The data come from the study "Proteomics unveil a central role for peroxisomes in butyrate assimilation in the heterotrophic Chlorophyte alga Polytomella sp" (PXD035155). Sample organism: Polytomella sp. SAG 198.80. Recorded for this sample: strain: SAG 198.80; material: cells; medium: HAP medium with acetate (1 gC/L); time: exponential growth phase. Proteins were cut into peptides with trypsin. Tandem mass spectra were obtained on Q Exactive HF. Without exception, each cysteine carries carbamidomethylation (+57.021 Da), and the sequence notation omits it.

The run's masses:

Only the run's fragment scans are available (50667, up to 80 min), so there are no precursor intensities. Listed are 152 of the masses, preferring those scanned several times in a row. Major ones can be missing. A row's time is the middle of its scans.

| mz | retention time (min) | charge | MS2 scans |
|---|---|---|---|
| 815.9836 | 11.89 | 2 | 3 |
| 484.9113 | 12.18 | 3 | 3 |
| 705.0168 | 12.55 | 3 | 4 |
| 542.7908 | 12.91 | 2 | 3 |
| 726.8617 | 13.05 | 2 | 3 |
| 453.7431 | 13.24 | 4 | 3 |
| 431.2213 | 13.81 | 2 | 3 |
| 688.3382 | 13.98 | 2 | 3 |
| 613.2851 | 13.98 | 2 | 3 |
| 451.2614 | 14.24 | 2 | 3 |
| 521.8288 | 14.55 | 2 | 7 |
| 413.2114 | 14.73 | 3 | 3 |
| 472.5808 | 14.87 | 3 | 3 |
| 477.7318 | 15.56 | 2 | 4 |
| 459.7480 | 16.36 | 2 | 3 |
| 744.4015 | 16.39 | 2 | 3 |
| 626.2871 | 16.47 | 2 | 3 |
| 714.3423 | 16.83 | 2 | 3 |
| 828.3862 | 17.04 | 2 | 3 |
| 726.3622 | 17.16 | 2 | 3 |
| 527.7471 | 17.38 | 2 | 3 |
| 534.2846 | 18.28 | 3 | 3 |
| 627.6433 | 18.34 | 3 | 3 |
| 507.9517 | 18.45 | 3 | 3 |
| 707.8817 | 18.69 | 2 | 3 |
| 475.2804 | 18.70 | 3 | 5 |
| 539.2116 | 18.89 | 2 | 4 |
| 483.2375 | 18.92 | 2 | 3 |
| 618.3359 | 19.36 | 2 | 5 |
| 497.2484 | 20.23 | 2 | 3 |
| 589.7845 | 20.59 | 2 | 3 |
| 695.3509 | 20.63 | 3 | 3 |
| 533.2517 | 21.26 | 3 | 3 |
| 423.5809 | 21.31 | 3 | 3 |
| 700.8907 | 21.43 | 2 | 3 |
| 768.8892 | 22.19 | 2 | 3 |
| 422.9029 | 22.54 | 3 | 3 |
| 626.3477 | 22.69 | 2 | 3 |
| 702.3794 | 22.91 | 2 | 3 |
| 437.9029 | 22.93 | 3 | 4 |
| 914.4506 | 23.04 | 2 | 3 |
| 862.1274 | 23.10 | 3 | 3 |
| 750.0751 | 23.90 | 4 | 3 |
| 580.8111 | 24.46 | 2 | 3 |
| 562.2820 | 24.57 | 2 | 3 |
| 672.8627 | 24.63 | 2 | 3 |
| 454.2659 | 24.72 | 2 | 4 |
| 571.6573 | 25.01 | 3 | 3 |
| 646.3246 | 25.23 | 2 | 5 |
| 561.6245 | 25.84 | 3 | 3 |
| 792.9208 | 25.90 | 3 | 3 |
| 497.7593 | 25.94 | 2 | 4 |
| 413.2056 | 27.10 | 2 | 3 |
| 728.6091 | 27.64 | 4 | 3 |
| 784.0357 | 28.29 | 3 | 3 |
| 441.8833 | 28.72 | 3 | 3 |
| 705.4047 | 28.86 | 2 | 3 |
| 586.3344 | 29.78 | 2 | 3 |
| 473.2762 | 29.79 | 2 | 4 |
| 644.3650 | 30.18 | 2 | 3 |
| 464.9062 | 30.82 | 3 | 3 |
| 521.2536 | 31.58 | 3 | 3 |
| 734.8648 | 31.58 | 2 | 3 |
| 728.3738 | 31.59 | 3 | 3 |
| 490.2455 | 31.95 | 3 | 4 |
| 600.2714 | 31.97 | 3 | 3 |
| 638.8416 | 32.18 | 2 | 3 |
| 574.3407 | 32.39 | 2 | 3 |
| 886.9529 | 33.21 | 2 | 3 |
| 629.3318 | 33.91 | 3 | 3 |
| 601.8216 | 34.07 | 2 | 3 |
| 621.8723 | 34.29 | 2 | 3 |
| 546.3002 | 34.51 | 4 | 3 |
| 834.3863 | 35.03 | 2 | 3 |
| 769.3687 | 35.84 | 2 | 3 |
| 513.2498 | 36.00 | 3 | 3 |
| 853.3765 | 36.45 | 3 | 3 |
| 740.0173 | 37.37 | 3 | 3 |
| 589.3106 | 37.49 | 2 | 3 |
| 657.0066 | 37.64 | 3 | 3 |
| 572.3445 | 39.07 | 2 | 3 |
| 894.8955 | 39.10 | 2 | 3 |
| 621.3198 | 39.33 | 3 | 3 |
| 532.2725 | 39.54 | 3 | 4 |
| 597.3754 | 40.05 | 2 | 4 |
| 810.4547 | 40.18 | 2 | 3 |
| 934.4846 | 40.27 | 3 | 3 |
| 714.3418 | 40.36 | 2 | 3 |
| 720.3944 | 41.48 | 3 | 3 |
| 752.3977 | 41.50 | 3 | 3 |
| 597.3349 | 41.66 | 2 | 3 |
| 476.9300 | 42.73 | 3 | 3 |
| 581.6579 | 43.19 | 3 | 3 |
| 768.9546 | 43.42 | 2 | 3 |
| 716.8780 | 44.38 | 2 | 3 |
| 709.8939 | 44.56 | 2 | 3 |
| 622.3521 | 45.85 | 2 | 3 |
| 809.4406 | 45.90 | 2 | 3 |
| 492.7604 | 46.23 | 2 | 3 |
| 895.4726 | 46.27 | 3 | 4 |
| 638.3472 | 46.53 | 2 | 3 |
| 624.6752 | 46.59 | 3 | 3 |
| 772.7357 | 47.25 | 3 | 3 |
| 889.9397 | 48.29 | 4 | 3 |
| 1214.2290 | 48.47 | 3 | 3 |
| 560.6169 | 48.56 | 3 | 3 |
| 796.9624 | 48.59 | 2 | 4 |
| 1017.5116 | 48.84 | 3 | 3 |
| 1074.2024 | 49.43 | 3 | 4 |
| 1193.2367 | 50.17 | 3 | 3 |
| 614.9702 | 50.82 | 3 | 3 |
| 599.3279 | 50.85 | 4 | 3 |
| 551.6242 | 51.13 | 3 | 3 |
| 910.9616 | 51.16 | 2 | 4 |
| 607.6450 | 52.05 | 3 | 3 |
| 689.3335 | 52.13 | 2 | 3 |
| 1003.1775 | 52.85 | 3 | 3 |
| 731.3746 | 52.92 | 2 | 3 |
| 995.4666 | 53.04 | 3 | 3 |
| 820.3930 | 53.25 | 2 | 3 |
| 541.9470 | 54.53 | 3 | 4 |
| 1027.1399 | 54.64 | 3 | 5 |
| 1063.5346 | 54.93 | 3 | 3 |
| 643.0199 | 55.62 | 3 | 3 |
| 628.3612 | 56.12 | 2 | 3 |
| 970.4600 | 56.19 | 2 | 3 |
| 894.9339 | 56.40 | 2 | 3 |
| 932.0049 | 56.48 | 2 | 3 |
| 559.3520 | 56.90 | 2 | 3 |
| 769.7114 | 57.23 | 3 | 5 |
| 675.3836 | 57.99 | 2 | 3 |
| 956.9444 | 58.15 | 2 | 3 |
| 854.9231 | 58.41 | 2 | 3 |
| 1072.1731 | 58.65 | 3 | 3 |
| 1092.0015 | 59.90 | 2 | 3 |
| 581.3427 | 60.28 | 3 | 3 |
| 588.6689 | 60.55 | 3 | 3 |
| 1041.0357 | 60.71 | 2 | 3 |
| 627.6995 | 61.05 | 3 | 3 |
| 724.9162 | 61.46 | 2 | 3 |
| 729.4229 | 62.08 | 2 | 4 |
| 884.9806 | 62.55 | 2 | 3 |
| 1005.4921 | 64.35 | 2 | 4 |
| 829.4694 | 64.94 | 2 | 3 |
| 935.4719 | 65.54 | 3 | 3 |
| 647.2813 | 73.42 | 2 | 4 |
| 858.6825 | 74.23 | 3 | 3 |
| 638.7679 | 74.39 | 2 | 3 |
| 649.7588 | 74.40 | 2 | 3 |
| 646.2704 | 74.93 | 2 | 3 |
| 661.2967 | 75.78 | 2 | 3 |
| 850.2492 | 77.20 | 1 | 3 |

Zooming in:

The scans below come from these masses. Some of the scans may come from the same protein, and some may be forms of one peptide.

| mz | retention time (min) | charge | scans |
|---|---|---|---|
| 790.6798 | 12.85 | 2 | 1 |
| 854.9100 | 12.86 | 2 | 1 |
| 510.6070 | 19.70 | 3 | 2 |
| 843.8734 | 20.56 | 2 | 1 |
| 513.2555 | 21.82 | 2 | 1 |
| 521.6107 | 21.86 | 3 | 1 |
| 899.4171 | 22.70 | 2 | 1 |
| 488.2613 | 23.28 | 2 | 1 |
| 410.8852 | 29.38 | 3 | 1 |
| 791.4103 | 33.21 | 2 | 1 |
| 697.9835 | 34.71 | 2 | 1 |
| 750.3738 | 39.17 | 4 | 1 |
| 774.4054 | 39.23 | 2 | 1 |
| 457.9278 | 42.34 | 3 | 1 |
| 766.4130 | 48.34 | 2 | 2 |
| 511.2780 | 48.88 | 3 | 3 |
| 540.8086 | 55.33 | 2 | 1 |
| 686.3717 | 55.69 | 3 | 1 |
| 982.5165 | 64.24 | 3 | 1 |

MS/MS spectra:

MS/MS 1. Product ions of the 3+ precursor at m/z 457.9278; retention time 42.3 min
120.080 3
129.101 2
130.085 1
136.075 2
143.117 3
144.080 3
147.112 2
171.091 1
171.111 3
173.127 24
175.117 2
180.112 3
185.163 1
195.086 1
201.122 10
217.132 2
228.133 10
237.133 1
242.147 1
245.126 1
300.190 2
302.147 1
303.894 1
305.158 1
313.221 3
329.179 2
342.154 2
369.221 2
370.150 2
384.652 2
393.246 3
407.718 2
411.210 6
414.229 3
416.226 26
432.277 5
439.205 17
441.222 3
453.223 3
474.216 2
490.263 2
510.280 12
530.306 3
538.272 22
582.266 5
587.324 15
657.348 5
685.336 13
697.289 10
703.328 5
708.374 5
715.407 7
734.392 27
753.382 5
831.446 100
Call: SLVAGLPFGHVFK
How sure: 99%
Source protein: Bifunctional lysine-specific demethylase and histidyl-hydroxylase (PPAR00522_LOCUS12460, A0A7S0V8B5, Polytomella parva)
Annotated peaks: 147.112: y1 +K, 393.246: y3 +VF, 530.306: y4 +H, 587.324: y5 +G, 734.392: y6 +F, 831.446: y7 +P, 416.226: y7 2+, 201.122: b2 +SL, 300.190: b3 +V, 490.263: b10 2+, 129.101: y1-H2O, 130.085: y1-NH3, 407.718: y7-NH3 2+, 173.127: a2, 143.117: internal-VA-CO, 171.111: internal-VA, 195.086: internal-GH, 217.132: internal-PF-CO, 228.133: internal-VAG, 237.133: internal-HV, 242.147: internal-AGL, 245.126: internal-PF, 302.147: internal-PFG, 342.154: internal-FGH, 439.205: internal-PFGH, 441.222: internal-FGHV, 538.272: internal-PFGHV, 685.336: internal-PFGHVF, 120.080: imm F

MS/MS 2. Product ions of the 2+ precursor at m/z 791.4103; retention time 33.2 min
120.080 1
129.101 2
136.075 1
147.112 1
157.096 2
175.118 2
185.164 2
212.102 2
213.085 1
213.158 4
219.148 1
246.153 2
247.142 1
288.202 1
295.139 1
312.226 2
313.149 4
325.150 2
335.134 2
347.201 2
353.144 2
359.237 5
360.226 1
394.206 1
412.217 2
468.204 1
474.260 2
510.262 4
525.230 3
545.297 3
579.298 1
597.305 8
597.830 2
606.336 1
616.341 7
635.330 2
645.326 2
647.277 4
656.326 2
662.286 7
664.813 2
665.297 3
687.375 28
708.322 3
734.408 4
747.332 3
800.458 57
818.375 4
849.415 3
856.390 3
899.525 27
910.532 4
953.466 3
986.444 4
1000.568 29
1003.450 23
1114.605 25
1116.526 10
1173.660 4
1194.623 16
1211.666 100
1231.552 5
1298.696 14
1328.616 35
Call: EGPSPNTVIAAADLAR
How sure: 99%
Source protein: Bifunctional lysine-specific demethylase and histidyl-hydroxylase (PPAR00522_LOCUS12460, A0A7S0V8B5, Polytomella parva)
Annotated peaks: 175.118: y1 +R, 246.153: y2 +A, 359.237: y3 +L, 474.260: y4 +D, 545.297: y5 +A, 616.341: y6 +A, 687.375: y7 +A, 800.458: y8 +I, 899.525: y9 +V, 1000.568: y10 +T, 1114.605: y11 +N, 1211.666: y12 +P, 606.336: y12 2+, 1298.696: y13 +S, 468.204: b5, 1194.623: y12-NH3, 597.830: y12-NH3 2+, 353.144: b4-H2O, 185.164: internal-VI-CO, 212.102: internal-PN, 213.158: internal-VI, 295.139: internal-PNT-H2O, 313.149: internal-PNT, 412.217: internal-PNTV

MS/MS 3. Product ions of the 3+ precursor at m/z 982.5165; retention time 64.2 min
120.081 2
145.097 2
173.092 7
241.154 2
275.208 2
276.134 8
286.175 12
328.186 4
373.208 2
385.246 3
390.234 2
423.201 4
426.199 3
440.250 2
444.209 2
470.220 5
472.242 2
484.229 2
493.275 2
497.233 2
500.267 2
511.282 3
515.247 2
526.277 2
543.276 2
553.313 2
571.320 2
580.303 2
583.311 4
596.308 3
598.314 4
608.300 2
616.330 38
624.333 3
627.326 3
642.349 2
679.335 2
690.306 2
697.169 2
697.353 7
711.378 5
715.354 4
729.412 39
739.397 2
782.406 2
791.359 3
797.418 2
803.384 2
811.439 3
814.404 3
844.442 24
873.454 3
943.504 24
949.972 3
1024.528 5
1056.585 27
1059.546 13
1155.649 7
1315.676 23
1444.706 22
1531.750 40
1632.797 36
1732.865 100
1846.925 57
Call: TALVDAASVASLITTSECVIVDLPEDKK
How sure: 98%
Source protein: Uncharacterized protein (PPAR00522_LOCUS16355, A0A7S0YJP8, Polytomella parva)
Annotated peaks: 275.208: y2 +KK, 390.234: y3 +D, 616.330: y5 +PE, 729.412: y6 +L, 844.442: y7 +D, 943.504: y8 +V, 1056.585: y9 +I, 1155.649: y10 +V, 1315.676: y11 +C, 1531.750: y13 +SE, 1632.797: y14 +T, 1846.925: y16 +IT, 1059.546: y19 2+ +ASL, 173.092: b2 +TA, 286.175: b3 +L, 385.246: b4 +V, 500.267: b5 +D, 571.320: b6 +A, 642.349: b7 +A, 373.208: y3-NH3, 598.314: y5-H2O, 624.333: b7-H2O, 711.378: b8-H2O, 145.097: a2, 328.186: internal-LVD, 470.220: internal-PEDK

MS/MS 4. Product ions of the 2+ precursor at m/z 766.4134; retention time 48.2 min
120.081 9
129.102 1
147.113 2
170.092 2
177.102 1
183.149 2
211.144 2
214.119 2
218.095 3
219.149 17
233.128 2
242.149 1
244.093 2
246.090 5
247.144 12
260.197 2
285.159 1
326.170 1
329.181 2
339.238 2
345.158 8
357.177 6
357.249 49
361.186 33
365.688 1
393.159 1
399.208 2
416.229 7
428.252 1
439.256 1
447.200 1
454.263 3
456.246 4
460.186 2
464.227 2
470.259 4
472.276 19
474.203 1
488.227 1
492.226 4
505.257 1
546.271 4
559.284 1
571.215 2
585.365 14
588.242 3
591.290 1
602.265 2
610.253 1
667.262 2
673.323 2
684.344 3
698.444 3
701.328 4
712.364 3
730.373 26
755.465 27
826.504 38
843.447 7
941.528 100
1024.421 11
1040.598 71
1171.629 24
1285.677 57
Call: FVNMVDAGIIDPLK
How sure: 99%
Source protein: Uncharacterized protein (PPAR00522_LOCUS16355, A0A7S0YJP8, Polytomella parva)
Annotated peaks: 147.113: y1 +K, 260.197: y2 +L, 357.249: y3 +P, 472.276: y4 +D, 585.365: y5 +I, 698.444: y6 +I, 755.465: y7 +G, 826.504: y8 +A, 941.528: y9 +D, 1040.598: y10 +V, 1171.629: y11 +M, 1285.677: y12 +N, 247.144: b2 +FV, 361.186: b3 +N, 492.226: b4 +M, 591.290: b5 +V, 129.102: y1-H2O, 339.238: y3-H2O, 454.263: y4-H2O, 219.149: a2, 183.149: internal-PL-CO, 211.144: internal-PL, 214.119: internal-VN, 218.095: internal-NM-CO, 242.149: internal-AGI, 244.093: internal-DAG, 246.090: internal-NM, 326.170: internal-IDP, 345.158: internal-VNM, 357.177: internal-DAGI, 439.256: internal-IIDP, 460.186: internal-NMVD, 120.081: imm F

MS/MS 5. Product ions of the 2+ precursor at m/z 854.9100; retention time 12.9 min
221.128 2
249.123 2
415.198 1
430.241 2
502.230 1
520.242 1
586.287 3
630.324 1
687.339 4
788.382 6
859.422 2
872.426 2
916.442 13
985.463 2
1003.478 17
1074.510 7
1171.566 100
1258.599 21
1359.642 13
Call: TFTTSPASGATGAEGTPR
How sure: 99%
Source protein: DNA replication licensing factor MCM2 (PPAR00522_LOCUS21657, A0A7S0VKI4, Polytomella parva)
Annotated peaks: 430.241: y4, 630.324: y6 +AE, 687.339: y7 +G, 788.382: y8 +T, 859.422: y9 +A, 916.442: y10 +G, 1003.478: y11 +S, 1074.510: y12 +A, 1171.566: y13 +P, 586.287: y13 2+, 1258.599: y14 +S, 1359.642: y15 +T, 249.123: b2 +TF, 985.463: y11-H2O, 520.242: b5-H2O, 221.128: a2

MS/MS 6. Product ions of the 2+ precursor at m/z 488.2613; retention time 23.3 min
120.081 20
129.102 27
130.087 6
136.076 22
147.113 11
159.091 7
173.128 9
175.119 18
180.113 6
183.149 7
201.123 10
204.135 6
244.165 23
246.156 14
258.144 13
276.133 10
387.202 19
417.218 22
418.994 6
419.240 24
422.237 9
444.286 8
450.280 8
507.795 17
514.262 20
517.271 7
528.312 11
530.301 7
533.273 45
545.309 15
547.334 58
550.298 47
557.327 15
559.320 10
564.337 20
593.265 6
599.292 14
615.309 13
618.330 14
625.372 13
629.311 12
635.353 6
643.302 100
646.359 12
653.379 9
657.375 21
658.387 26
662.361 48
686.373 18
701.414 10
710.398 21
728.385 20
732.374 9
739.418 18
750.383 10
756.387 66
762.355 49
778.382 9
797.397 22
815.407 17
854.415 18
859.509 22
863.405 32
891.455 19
Call: EKGKGSNAGK
How sure: 55%
Competing matches: other [45%]
Source protein: Uncharacterized protein (PPAR00522_LOCUS13869, A0A7S0YGN8, Polytomella parva), if the peptide is right
Annotated peaks: 147.113: y1 +K, 204.135: y2 +G, 533.273: y6, 258.144: b2 +EK, 129.102: y1-H2O, 130.087: y1-NH3

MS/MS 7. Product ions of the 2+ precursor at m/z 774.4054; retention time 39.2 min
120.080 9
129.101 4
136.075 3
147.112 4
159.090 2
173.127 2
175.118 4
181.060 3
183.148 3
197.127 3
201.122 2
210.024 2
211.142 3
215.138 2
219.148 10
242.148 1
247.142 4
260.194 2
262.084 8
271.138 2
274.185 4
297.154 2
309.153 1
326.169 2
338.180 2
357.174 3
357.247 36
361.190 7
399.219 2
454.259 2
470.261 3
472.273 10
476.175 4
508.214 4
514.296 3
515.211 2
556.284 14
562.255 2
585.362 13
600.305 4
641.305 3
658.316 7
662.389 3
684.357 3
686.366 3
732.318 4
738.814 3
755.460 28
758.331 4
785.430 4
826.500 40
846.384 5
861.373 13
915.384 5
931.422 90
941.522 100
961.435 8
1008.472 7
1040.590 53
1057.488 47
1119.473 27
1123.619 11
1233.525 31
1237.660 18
Compared with scan 4, this peptide measures about 15.98 Da heavier. Recurring here: scan 4's y2, y3, y4, y5, y7, y8, y9 and y10. Shifted by that mass: that scan's b4 to 508.214.
Call: FVNM(ox)VDAGIIDPLK
How sure: 99%
Source protein: Uncharacterized protein (PPAR00522_LOCUS16355, A0A7S0YJP8, Polytomella parva)
Annotated peaks: 147.112: y1 +K, 260.194: y2 +L, 357.247: y3 +P, 472.273: y4 +D, 585.362: y5 +I, 755.460: y7 +GI, 826.500: y8 +A, 941.522: y9 +D, 1040.590: y10 +V, 247.142: b2 +FV, 508.214: b4 +NM(ox), 129.101: y1-H2O, 454.259: y4-H2O, 1123.619: y11-CH4SO, 1237.660: y12-CH4SO, 658.316: b6-CH4SO, 219.148: a2, 183.148: internal-PL-CO, 211.142: internal-PL, 242.148: internal-AGI, 262.084: internal-NM(ox), 326.169: internal-IDP, 357.174: internal-DAGI, 399.219: internal-GIID, 476.175: internal-NM(ox)VD, 120.080: imm F

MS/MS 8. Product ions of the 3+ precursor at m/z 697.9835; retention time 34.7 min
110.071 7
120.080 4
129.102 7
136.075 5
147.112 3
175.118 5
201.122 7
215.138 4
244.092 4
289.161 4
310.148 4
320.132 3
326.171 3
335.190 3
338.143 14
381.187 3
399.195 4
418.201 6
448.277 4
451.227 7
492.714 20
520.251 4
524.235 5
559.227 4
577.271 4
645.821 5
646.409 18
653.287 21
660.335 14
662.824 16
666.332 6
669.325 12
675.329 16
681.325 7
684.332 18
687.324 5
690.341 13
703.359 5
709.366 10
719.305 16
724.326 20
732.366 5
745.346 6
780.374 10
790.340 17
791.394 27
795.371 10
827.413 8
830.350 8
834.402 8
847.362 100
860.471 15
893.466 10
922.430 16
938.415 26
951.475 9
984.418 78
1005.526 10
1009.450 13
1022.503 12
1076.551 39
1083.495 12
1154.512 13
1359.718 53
Call: (ac)-ASHLSDAVDAVHGAWDENR
How sure: 99%
Source protein: GDT1 family protein (PPAR00522_LOCUS2115, A0A7S0YAH0, Polytomella parva)
Annotated peaks: 175.118: y1 +R, 289.161: y2 +N, 418.201: y3 +E, 719.305: y5 +WD, 790.340: y6 +A, 847.362: y7 +G, 984.418: y8 +H, 492.714: y8 2+, 1083.495: y9 +V, 1154.512: y10 +A, 338.143: b3 +(ac)-ASH, 451.227: b4 +L, 653.287: b6 +SD, 724.326: b7 +A, 938.415: b9 +VD, 1009.450: b10 +A, 687.324: b14 2+, 320.132: b3-H2O, 520.251: b5-H2O, 310.148: a3, 201.122: internal-LS, 244.092: internal-EN, 110.071: imm H

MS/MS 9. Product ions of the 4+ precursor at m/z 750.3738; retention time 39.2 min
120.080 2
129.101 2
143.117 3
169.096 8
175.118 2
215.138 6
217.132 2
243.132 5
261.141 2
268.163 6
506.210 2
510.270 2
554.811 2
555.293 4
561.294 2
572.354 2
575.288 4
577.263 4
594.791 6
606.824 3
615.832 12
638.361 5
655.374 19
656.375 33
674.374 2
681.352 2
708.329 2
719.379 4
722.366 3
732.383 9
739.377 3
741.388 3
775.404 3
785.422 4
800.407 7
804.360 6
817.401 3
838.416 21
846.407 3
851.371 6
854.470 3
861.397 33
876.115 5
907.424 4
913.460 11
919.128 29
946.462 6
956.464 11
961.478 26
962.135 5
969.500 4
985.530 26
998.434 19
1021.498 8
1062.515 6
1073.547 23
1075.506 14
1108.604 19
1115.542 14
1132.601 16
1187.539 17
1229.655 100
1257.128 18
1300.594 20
Call: IEELDQDLLRPSTLADLEEQRQEEK via the M+1 peak
How sure: 85%
Competing matches: other [15%]
Source protein: Small RNA 2'-O-methyltransferase (PPAR00522_LOCUS22261, A0A7S0YRE9, Polytomella parva)
Annotated peaks: 817.401: y6, 946.462: y7 +E, 1075.506: y8 +E, 594.791: y9 2+ +L, 838.416: y14 2+, 681.352: y17 3+ +LRP, 1257.128: y21 2+, 876.115: y22 3+ +L, 919.128: y23 3+ +E, 962.135: y24 3+ +E, 243.132: b2 +IE, 956.464: b8, 129.101: y1-H2O, 215.138: a2

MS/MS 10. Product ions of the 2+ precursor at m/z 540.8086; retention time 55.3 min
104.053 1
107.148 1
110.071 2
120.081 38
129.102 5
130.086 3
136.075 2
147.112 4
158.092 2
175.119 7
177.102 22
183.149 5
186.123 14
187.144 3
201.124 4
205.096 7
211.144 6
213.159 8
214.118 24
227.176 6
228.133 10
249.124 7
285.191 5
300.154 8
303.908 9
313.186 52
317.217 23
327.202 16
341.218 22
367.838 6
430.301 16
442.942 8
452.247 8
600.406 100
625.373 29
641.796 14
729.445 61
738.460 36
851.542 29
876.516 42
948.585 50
Call: GFFEGLLGLK
How sure: 99%
Source protein: Bifunctional lysine-specific demethylase and histidyl-hydroxylase (PPAR00522_LOCUS12460, A0A7S0V8B5, Polytomella parva)
Annotated peaks: 147.112: y1 +K, 317.217: y3 +GL, 430.301: y4 +L, 600.406: y6 +GL, 729.445: y7 +E, 876.516: y8 +F, 205.096: b2 +GF, 129.102: y1-H2O, 130.086: y1-NH3, 177.102: a2, 227.176: internal-LL, 300.154: internal-EGL, 341.218: internal-GLLG, 120.081: imm F

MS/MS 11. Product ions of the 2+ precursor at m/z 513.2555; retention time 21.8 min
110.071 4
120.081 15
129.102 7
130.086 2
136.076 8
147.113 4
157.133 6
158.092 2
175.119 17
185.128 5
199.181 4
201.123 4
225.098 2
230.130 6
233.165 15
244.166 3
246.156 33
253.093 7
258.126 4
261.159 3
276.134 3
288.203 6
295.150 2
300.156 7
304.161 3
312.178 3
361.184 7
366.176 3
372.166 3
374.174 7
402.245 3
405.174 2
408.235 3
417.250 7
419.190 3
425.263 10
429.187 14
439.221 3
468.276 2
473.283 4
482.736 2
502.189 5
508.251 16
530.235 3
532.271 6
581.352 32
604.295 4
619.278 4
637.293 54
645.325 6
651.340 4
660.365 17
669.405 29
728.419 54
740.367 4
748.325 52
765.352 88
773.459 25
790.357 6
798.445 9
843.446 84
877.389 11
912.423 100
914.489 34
Call: IFQEFDAR
How sure: 99%
Source protein: EF-hand domain-containing protein (PPAR00522_LOCUS13094, A0A7S0V167, Polytomella parva)
Annotated peaks: 175.119: y1 +R, 246.156: y2 +A, 361.184: y3 +D, 508.251: y4 +F, 637.293: y5 +E, 765.352: y6 +Q, 912.423: y7 +F, 261.159: b2 +IF, 158.092: y1-NH3, 619.278: y5-H2O, 748.325: y6-NH3, 374.174: y6-H2O 2+, 233.165: a2, 276.134: internal-FQ, 405.174: internal-FQE, 120.081: imm F

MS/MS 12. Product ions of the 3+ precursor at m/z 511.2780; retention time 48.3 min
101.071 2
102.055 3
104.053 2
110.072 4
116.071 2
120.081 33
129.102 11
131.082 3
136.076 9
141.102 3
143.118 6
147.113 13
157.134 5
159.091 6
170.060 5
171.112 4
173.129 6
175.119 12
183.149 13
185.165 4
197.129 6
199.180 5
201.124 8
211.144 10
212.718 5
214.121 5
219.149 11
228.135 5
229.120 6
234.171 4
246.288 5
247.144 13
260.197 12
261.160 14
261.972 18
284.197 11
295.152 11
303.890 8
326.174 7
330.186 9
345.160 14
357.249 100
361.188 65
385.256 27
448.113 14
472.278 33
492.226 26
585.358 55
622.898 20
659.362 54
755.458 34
The same neutral mass as scan 4, in a different charge state and at about the same time. Recurring here: that scan's b3, b4, y1, y2, y3, y4, y5 and y7.
Call: FVNMVDAGIIDPLK
How sure: 99%
Source protein: Uncharacterized protein (PPAR00522_LOCUS16355, A0A7S0YJP8, Polytomella parva)
Annotated peaks: 147.113: y1 +K, 260.197: y2 +L, 357.249: y3 +P, 472.278: y4 +D, 585.358: y5 +I, 755.458: y7 +GI, 247.144: b2 +FV, 361.188: b3 +N, 492.226: b4 +M, 129.102: y1-H2O, 219.149: a2, 143.118: internal-GI-CO, 171.112: internal-GI, 183.149: internal-PL-CO, 201.124: internal-ID-CO, 211.144: internal-PL, 229.120: internal-ID, 284.197: internal-GII, 345.160: internal-VNM, 104.053: imm M, 120.081: imm F

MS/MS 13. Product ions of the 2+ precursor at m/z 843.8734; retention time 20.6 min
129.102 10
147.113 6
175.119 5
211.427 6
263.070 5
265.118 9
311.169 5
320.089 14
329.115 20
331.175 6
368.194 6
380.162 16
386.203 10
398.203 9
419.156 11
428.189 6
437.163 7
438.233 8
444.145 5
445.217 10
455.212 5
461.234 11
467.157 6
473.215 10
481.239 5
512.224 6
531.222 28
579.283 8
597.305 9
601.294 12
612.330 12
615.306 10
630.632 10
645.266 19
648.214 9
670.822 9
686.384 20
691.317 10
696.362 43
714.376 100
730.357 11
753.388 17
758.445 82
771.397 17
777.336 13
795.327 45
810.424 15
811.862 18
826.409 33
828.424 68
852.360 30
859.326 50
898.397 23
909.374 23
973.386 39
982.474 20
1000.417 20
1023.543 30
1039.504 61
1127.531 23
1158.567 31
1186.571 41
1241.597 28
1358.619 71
Call: KSTSGPGVGGPGGFGDM(ox)Y
How sure: 99%
Source protein: Uncharacterized protein (PPAR00522_LOCUS16355, A0A7S0YJP8, Polytomella parva)
Annotated peaks: 329.115: y2 +M(ox)Y, 444.145: y3 +D, 859.326: y8, 973.386: y10 +GG, 461.234: b5, 615.306: b7 +PG, 714.376: b8 +V, 771.397: b9 +G, 386.203: b9 2+, 828.424: b10 +G, 1039.504: b13 +PGG, 1186.571: b14 +F, 1358.619: b16 +GD, 265.118: y2-CH4SO, 437.163: y4-CH4SO, 795.327: y8-CH4SO, 909.374: y10-CH4SO, 597.305: b7-H2O, 696.362: b8-H2O, 753.388: b9-H2O, 810.424: b10-H2O, 670.822: b16-H2O 2+, 686.384: a8, 263.070: internal-DM(ox), 311.169: internal-GPGV, 320.089: internal-GDM(ox), 368.194: internal-PGVGG, 467.157: internal-FGDM(ox), 531.222: internal-PGGFGD

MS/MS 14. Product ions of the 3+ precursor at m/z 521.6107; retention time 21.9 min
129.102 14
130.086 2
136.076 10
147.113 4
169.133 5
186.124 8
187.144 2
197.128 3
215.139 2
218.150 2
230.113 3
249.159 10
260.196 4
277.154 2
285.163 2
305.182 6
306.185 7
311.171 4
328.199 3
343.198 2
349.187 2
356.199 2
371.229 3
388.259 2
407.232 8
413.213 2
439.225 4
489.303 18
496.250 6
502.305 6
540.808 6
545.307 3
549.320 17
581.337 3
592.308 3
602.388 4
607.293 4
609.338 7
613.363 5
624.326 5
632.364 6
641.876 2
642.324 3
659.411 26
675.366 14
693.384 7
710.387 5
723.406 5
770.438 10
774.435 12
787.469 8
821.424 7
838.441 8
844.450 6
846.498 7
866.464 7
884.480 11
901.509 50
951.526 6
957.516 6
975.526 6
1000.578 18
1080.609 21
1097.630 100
Call: TIANNAGVEGYVAVGK
How sure: 90%
Source protein: Uncharacterized protein (PPAR00522_LOCUS16355, A0A7S0YJP8, Polytomella parva)
Annotated peaks: 147.113: y1 +K, 693.384: y7, 215.139: b2 +TI, 642.324: b7, 129.102: y1-H2O, 130.086: y1-NH3, 186.124: y2-H2O, 197.128: b2-H2O, 496.250: b5-H2O, 187.144: a2, 136.076: imm Y

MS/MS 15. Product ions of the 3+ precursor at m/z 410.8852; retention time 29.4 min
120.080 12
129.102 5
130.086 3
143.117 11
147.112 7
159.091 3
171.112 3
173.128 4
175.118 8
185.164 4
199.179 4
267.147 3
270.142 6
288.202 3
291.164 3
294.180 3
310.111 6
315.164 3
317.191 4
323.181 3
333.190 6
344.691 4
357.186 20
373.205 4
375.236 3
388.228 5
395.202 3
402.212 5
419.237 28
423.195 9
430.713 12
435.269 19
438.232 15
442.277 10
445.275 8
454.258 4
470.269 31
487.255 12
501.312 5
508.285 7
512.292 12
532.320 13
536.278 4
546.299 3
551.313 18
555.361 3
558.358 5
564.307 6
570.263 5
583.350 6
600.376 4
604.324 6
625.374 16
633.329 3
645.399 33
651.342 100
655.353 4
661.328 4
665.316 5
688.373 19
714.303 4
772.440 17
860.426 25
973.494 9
Call: SGLLGDHLFGSK
How sure: 99%
Source protein: Bifunctional lysine-specific demethylase and histidyl-hydroxylase (PPAR00522_LOCUS12460, A0A7S0V8B5, Polytomella parva)
Annotated peaks: 147.112: y1 +K, 291.164: y3 +GS, 438.232: y4 +F, 551.313: y5 +L, 688.373: y6 +H, 344.691: y6 2+, 860.426: y8 +GD, 430.713: y8 2+, 487.255: y9 2+ +L, 129.102: y1-H2O, 130.086: y1-NH3, 310.111: internal-GDH, 423.195: internal-LGDH, 120.080: imm F
Probable co-eluting peptide: RAELLSIINAK/3 at m/z 409.92, with 357.186: b3, 445.275: y4, 470.269: b4, 558.358: y5, 583.350: b5

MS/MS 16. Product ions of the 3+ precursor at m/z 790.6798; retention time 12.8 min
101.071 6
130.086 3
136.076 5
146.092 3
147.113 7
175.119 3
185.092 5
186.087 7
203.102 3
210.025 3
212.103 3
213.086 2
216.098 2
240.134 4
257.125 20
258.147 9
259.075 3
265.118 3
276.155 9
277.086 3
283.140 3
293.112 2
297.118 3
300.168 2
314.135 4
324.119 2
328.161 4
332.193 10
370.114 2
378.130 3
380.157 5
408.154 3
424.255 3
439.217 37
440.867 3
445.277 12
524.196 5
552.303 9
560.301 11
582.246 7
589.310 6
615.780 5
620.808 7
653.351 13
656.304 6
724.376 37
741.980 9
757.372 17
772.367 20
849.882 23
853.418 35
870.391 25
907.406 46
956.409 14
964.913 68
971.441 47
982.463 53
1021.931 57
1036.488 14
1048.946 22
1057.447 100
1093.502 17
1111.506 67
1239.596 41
Call: AGQANDDDNTEKEEEATLYEK
How sure: 99%
Source protein: Small RNA 2'-O-methyltransferase (PPAR00522_LOCUS22261, A0A7S0YRE9, Polytomella parva)
Annotated peaks: 147.113: y1 +K, 276.155: y2 +E, 439.217: y3 +Y, 552.303: y4 +L, 653.351: y5 +T, 724.376: y6 +A, 853.418: y7 +E, 982.463: y8 +E, 1111.506: y9 +E, 1239.596: y10 +K, 849.882: y14 2+, 907.406: y15 2+ +D, 964.913: y16 2+ +D, 1021.931: y17 2+ +N, 1057.447: y18 2+ +A, 257.125: b3 +AGQ, 328.161: b4 +A, 130.086: y1-NH3, 258.147: y2-H2O, 1093.502: y9-H2O, 956.409: y16-NH3 2+, 1048.946: y18-NH3 2+, 101.071: a2, 300.168: a4, 186.087: internal-GQ, 216.098: internal-NT, 265.118: internal-YE-CO, 293.112: internal-YE, 136.076: imm Y

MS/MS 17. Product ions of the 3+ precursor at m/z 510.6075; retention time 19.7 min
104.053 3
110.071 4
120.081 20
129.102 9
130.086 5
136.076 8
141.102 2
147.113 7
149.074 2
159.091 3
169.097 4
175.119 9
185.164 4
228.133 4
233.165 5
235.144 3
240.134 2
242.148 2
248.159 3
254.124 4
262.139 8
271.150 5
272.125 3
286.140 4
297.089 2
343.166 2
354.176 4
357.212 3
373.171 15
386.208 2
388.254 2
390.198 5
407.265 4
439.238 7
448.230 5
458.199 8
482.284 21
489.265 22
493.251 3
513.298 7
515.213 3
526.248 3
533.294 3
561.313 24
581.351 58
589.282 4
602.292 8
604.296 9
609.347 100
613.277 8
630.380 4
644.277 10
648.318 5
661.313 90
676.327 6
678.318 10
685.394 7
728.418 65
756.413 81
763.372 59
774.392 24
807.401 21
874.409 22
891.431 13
Call: not identified

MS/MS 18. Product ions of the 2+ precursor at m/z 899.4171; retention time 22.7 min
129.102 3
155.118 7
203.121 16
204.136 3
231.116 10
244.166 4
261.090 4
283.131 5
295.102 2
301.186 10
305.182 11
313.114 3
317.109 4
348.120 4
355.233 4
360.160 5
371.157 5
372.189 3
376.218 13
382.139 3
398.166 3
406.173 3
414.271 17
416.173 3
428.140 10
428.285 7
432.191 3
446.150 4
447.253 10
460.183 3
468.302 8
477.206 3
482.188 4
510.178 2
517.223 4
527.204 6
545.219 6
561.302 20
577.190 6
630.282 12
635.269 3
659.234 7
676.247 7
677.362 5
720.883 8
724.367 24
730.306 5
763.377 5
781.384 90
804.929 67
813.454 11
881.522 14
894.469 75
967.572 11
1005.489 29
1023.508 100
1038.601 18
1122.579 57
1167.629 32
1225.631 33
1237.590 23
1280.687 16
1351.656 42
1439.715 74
Call: VMESNDVELGYNAATGK
How sure: 99%
Source protein: Uncharacterized protein (PPAR00522_LOCUS16355, A0A7S0YJP8, Polytomella parva)
Annotated peaks: 204.136: y2 +GK, 305.182: y3 +T, 376.218: y4 +A, 447.253: y5 +A, 561.302: y6 +N, 724.367: y7 +Y, 781.384: y8 +G, 894.469: y9 +L, 1023.508: y10 +E, 1122.579: y11 +V, 1237.590: y12 +D, 1351.656: y13 +N, 231.116: b2 +VM, 360.160: b3 +E, 676.247: b6 +SND, 129.102: y1-H2O, 763.377: y8-H2O, 1005.489: y10-H2O, 659.234: b6-NH3, 203.121: a2, 261.090: internal-ME, 317.109: internal-SND, 348.120: internal-MES, 406.173: internal-GYNA, 446.150: internal-ESND

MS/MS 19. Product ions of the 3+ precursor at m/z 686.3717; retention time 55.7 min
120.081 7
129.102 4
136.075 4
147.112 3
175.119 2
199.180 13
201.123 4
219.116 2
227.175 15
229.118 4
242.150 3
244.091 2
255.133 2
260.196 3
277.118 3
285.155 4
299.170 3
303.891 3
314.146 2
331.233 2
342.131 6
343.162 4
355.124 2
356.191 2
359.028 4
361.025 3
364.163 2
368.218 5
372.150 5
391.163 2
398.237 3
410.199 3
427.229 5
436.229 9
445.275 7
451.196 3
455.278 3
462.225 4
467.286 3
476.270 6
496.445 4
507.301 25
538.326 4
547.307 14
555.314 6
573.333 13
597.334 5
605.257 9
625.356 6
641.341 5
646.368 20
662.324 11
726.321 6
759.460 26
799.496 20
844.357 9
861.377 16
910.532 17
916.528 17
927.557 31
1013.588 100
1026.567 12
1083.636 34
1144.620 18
Call: VENFDQQIGVQIIQNALK
How sure: 99%
Source protein: Uncharacterized protein (PPAR00522_LOCUS16355, A0A7S0YJP8, Polytomella parva)
Annotated peaks: 147.112: y1 +K, 260.196: y2 +L, 331.233: y3 +A, 445.275: y4 +N, 573.333: y5 +Q, 799.496: y7 +II, 927.557: y8 +Q, 1083.636: y10 +GV, 229.118: b2 +VE, 343.162: b3 +N, 605.257: b5 +FD, 861.377: b7 +QQ, 129.102: y1-H2O, 910.532: y8-NH3, 844.357: b7-NH3, 201.123: a2, 285.155: internal-GVQ, 299.170: internal-QIG, 314.146: internal-QNA, 356.191: internal-IQN, 372.150: internal-DQQ, 391.163: internal-ENF, 398.237: internal-QIGV, 427.229: internal-QQIG, 120.081: imm F

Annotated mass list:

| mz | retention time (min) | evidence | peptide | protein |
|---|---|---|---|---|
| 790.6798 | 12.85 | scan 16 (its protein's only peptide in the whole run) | AGQANDDDNTEKEEEATLYEK | Small RNA 2'-O-methyltransferase (A0A7S0YRE9) (rests on one peptide) |
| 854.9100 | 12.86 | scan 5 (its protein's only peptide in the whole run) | TFTTSPASGATGAEGTPR | DNA replication licensing factor MCM2 (A0A7S0VKI4) (rests on one peptide) |
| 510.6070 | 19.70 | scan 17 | unknown | - |
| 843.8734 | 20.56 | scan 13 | KSTSGPGVGGPGGFGDM(ox)Y | Uncharacterized protein (A0A7S0YJP8) |
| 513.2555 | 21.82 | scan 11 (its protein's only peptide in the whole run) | IFQEFDAR | EF-hand domain-containing protein (A0A7S0V167) (rests on one peptide) |
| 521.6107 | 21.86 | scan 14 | TIANNAGVEGYVAVGK | Uncharacterized protein (A0A7S0YJP8) |
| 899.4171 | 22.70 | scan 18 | VMESNDVELGYNAATGK | Uncharacterized protein (A0A7S0YJP8) |
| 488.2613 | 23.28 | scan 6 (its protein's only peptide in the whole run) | EKGKGSNAGK (uncertain) | Uncharacterized protein (A0A7S0YGN8), if the peptide is right (rests on one peptide) |
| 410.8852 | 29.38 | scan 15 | SGLLGDHLFGSK | Bifunctional lysine-specific demethylase and histidyl-hydroxylase (A0A7S0V8B5) |
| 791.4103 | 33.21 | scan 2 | EGPSPNTVIAAADLAR | Bifunctional lysine-specific demethylase and histidyl-hydroxylase (A0A7S0V8B5) |
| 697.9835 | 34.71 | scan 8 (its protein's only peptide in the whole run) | (ac)-ASHLSDAVDAVHGAWDENR | GDT1 family protein (A0A7S0YAH0) (rests on one peptide) |
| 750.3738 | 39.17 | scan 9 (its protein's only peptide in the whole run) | IEELDQDLLRPSTLADLEEQRQEEK via the M+1 peak | Small RNA 2'-O-methyltransferase (A0A7S0YRE9) (rests on one peptide) |
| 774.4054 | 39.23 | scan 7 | FVNM(ox)VDAGIIDPLK | Uncharacterized protein (A0A7S0YJP8) |
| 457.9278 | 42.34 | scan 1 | SLVAGLPFGHVFK | Bifunctional lysine-specific demethylase and histidyl-hydroxylase (A0A7S0V8B5) |
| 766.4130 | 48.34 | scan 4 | FVNMVDAGIIDPLK | Uncharacterized protein (A0A7S0YJP8) |
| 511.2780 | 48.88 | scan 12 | FVNMVDAGIIDPLK | Uncharacterized protein (A0A7S0YJP8) |
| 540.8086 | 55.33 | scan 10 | GFFEGLLGLK | Bifunctional lysine-specific demethylase and histidyl-hydroxylase (A0A7S0V8B5) |
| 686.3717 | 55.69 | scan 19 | VENFDQQIGVQIIQNALK | Uncharacterized protein (A0A7S0YJP8) |
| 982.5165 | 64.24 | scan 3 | TALVDAASVASLITTSECVIVDLPEDKK | Uncharacterized protein (A0A7S0YJP8) |

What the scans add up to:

- Scans 1, 2, 10 and 15: 4 peptides of Bifunctional lysine-specific demethylase and histidyl-hydroxylase (PPAR00522_LOCUS12460, A0A7S0V8B5, Polytomella parva). These scans cover residues 67-76 and 337-377 of its 560 residues.
- Scans 3, 4, 7, 12, 13, 14, 18 and 19: 6 peptides of Uncharacterized protein (PPAR00522_LOCUS16355, A0A7S0YJP8, Polytomella parva). These scans cover residues 66-83, 88-134 and 138-182 of its 182 residues.
- Scans 9 and 16: 2 peptides of Small RNA 2'-O-methyltransferase (PPAR00522_LOCUS22261, A0A7S0YRE9, Polytomella parva). These scans cover residues 40-85 of its 743 residues.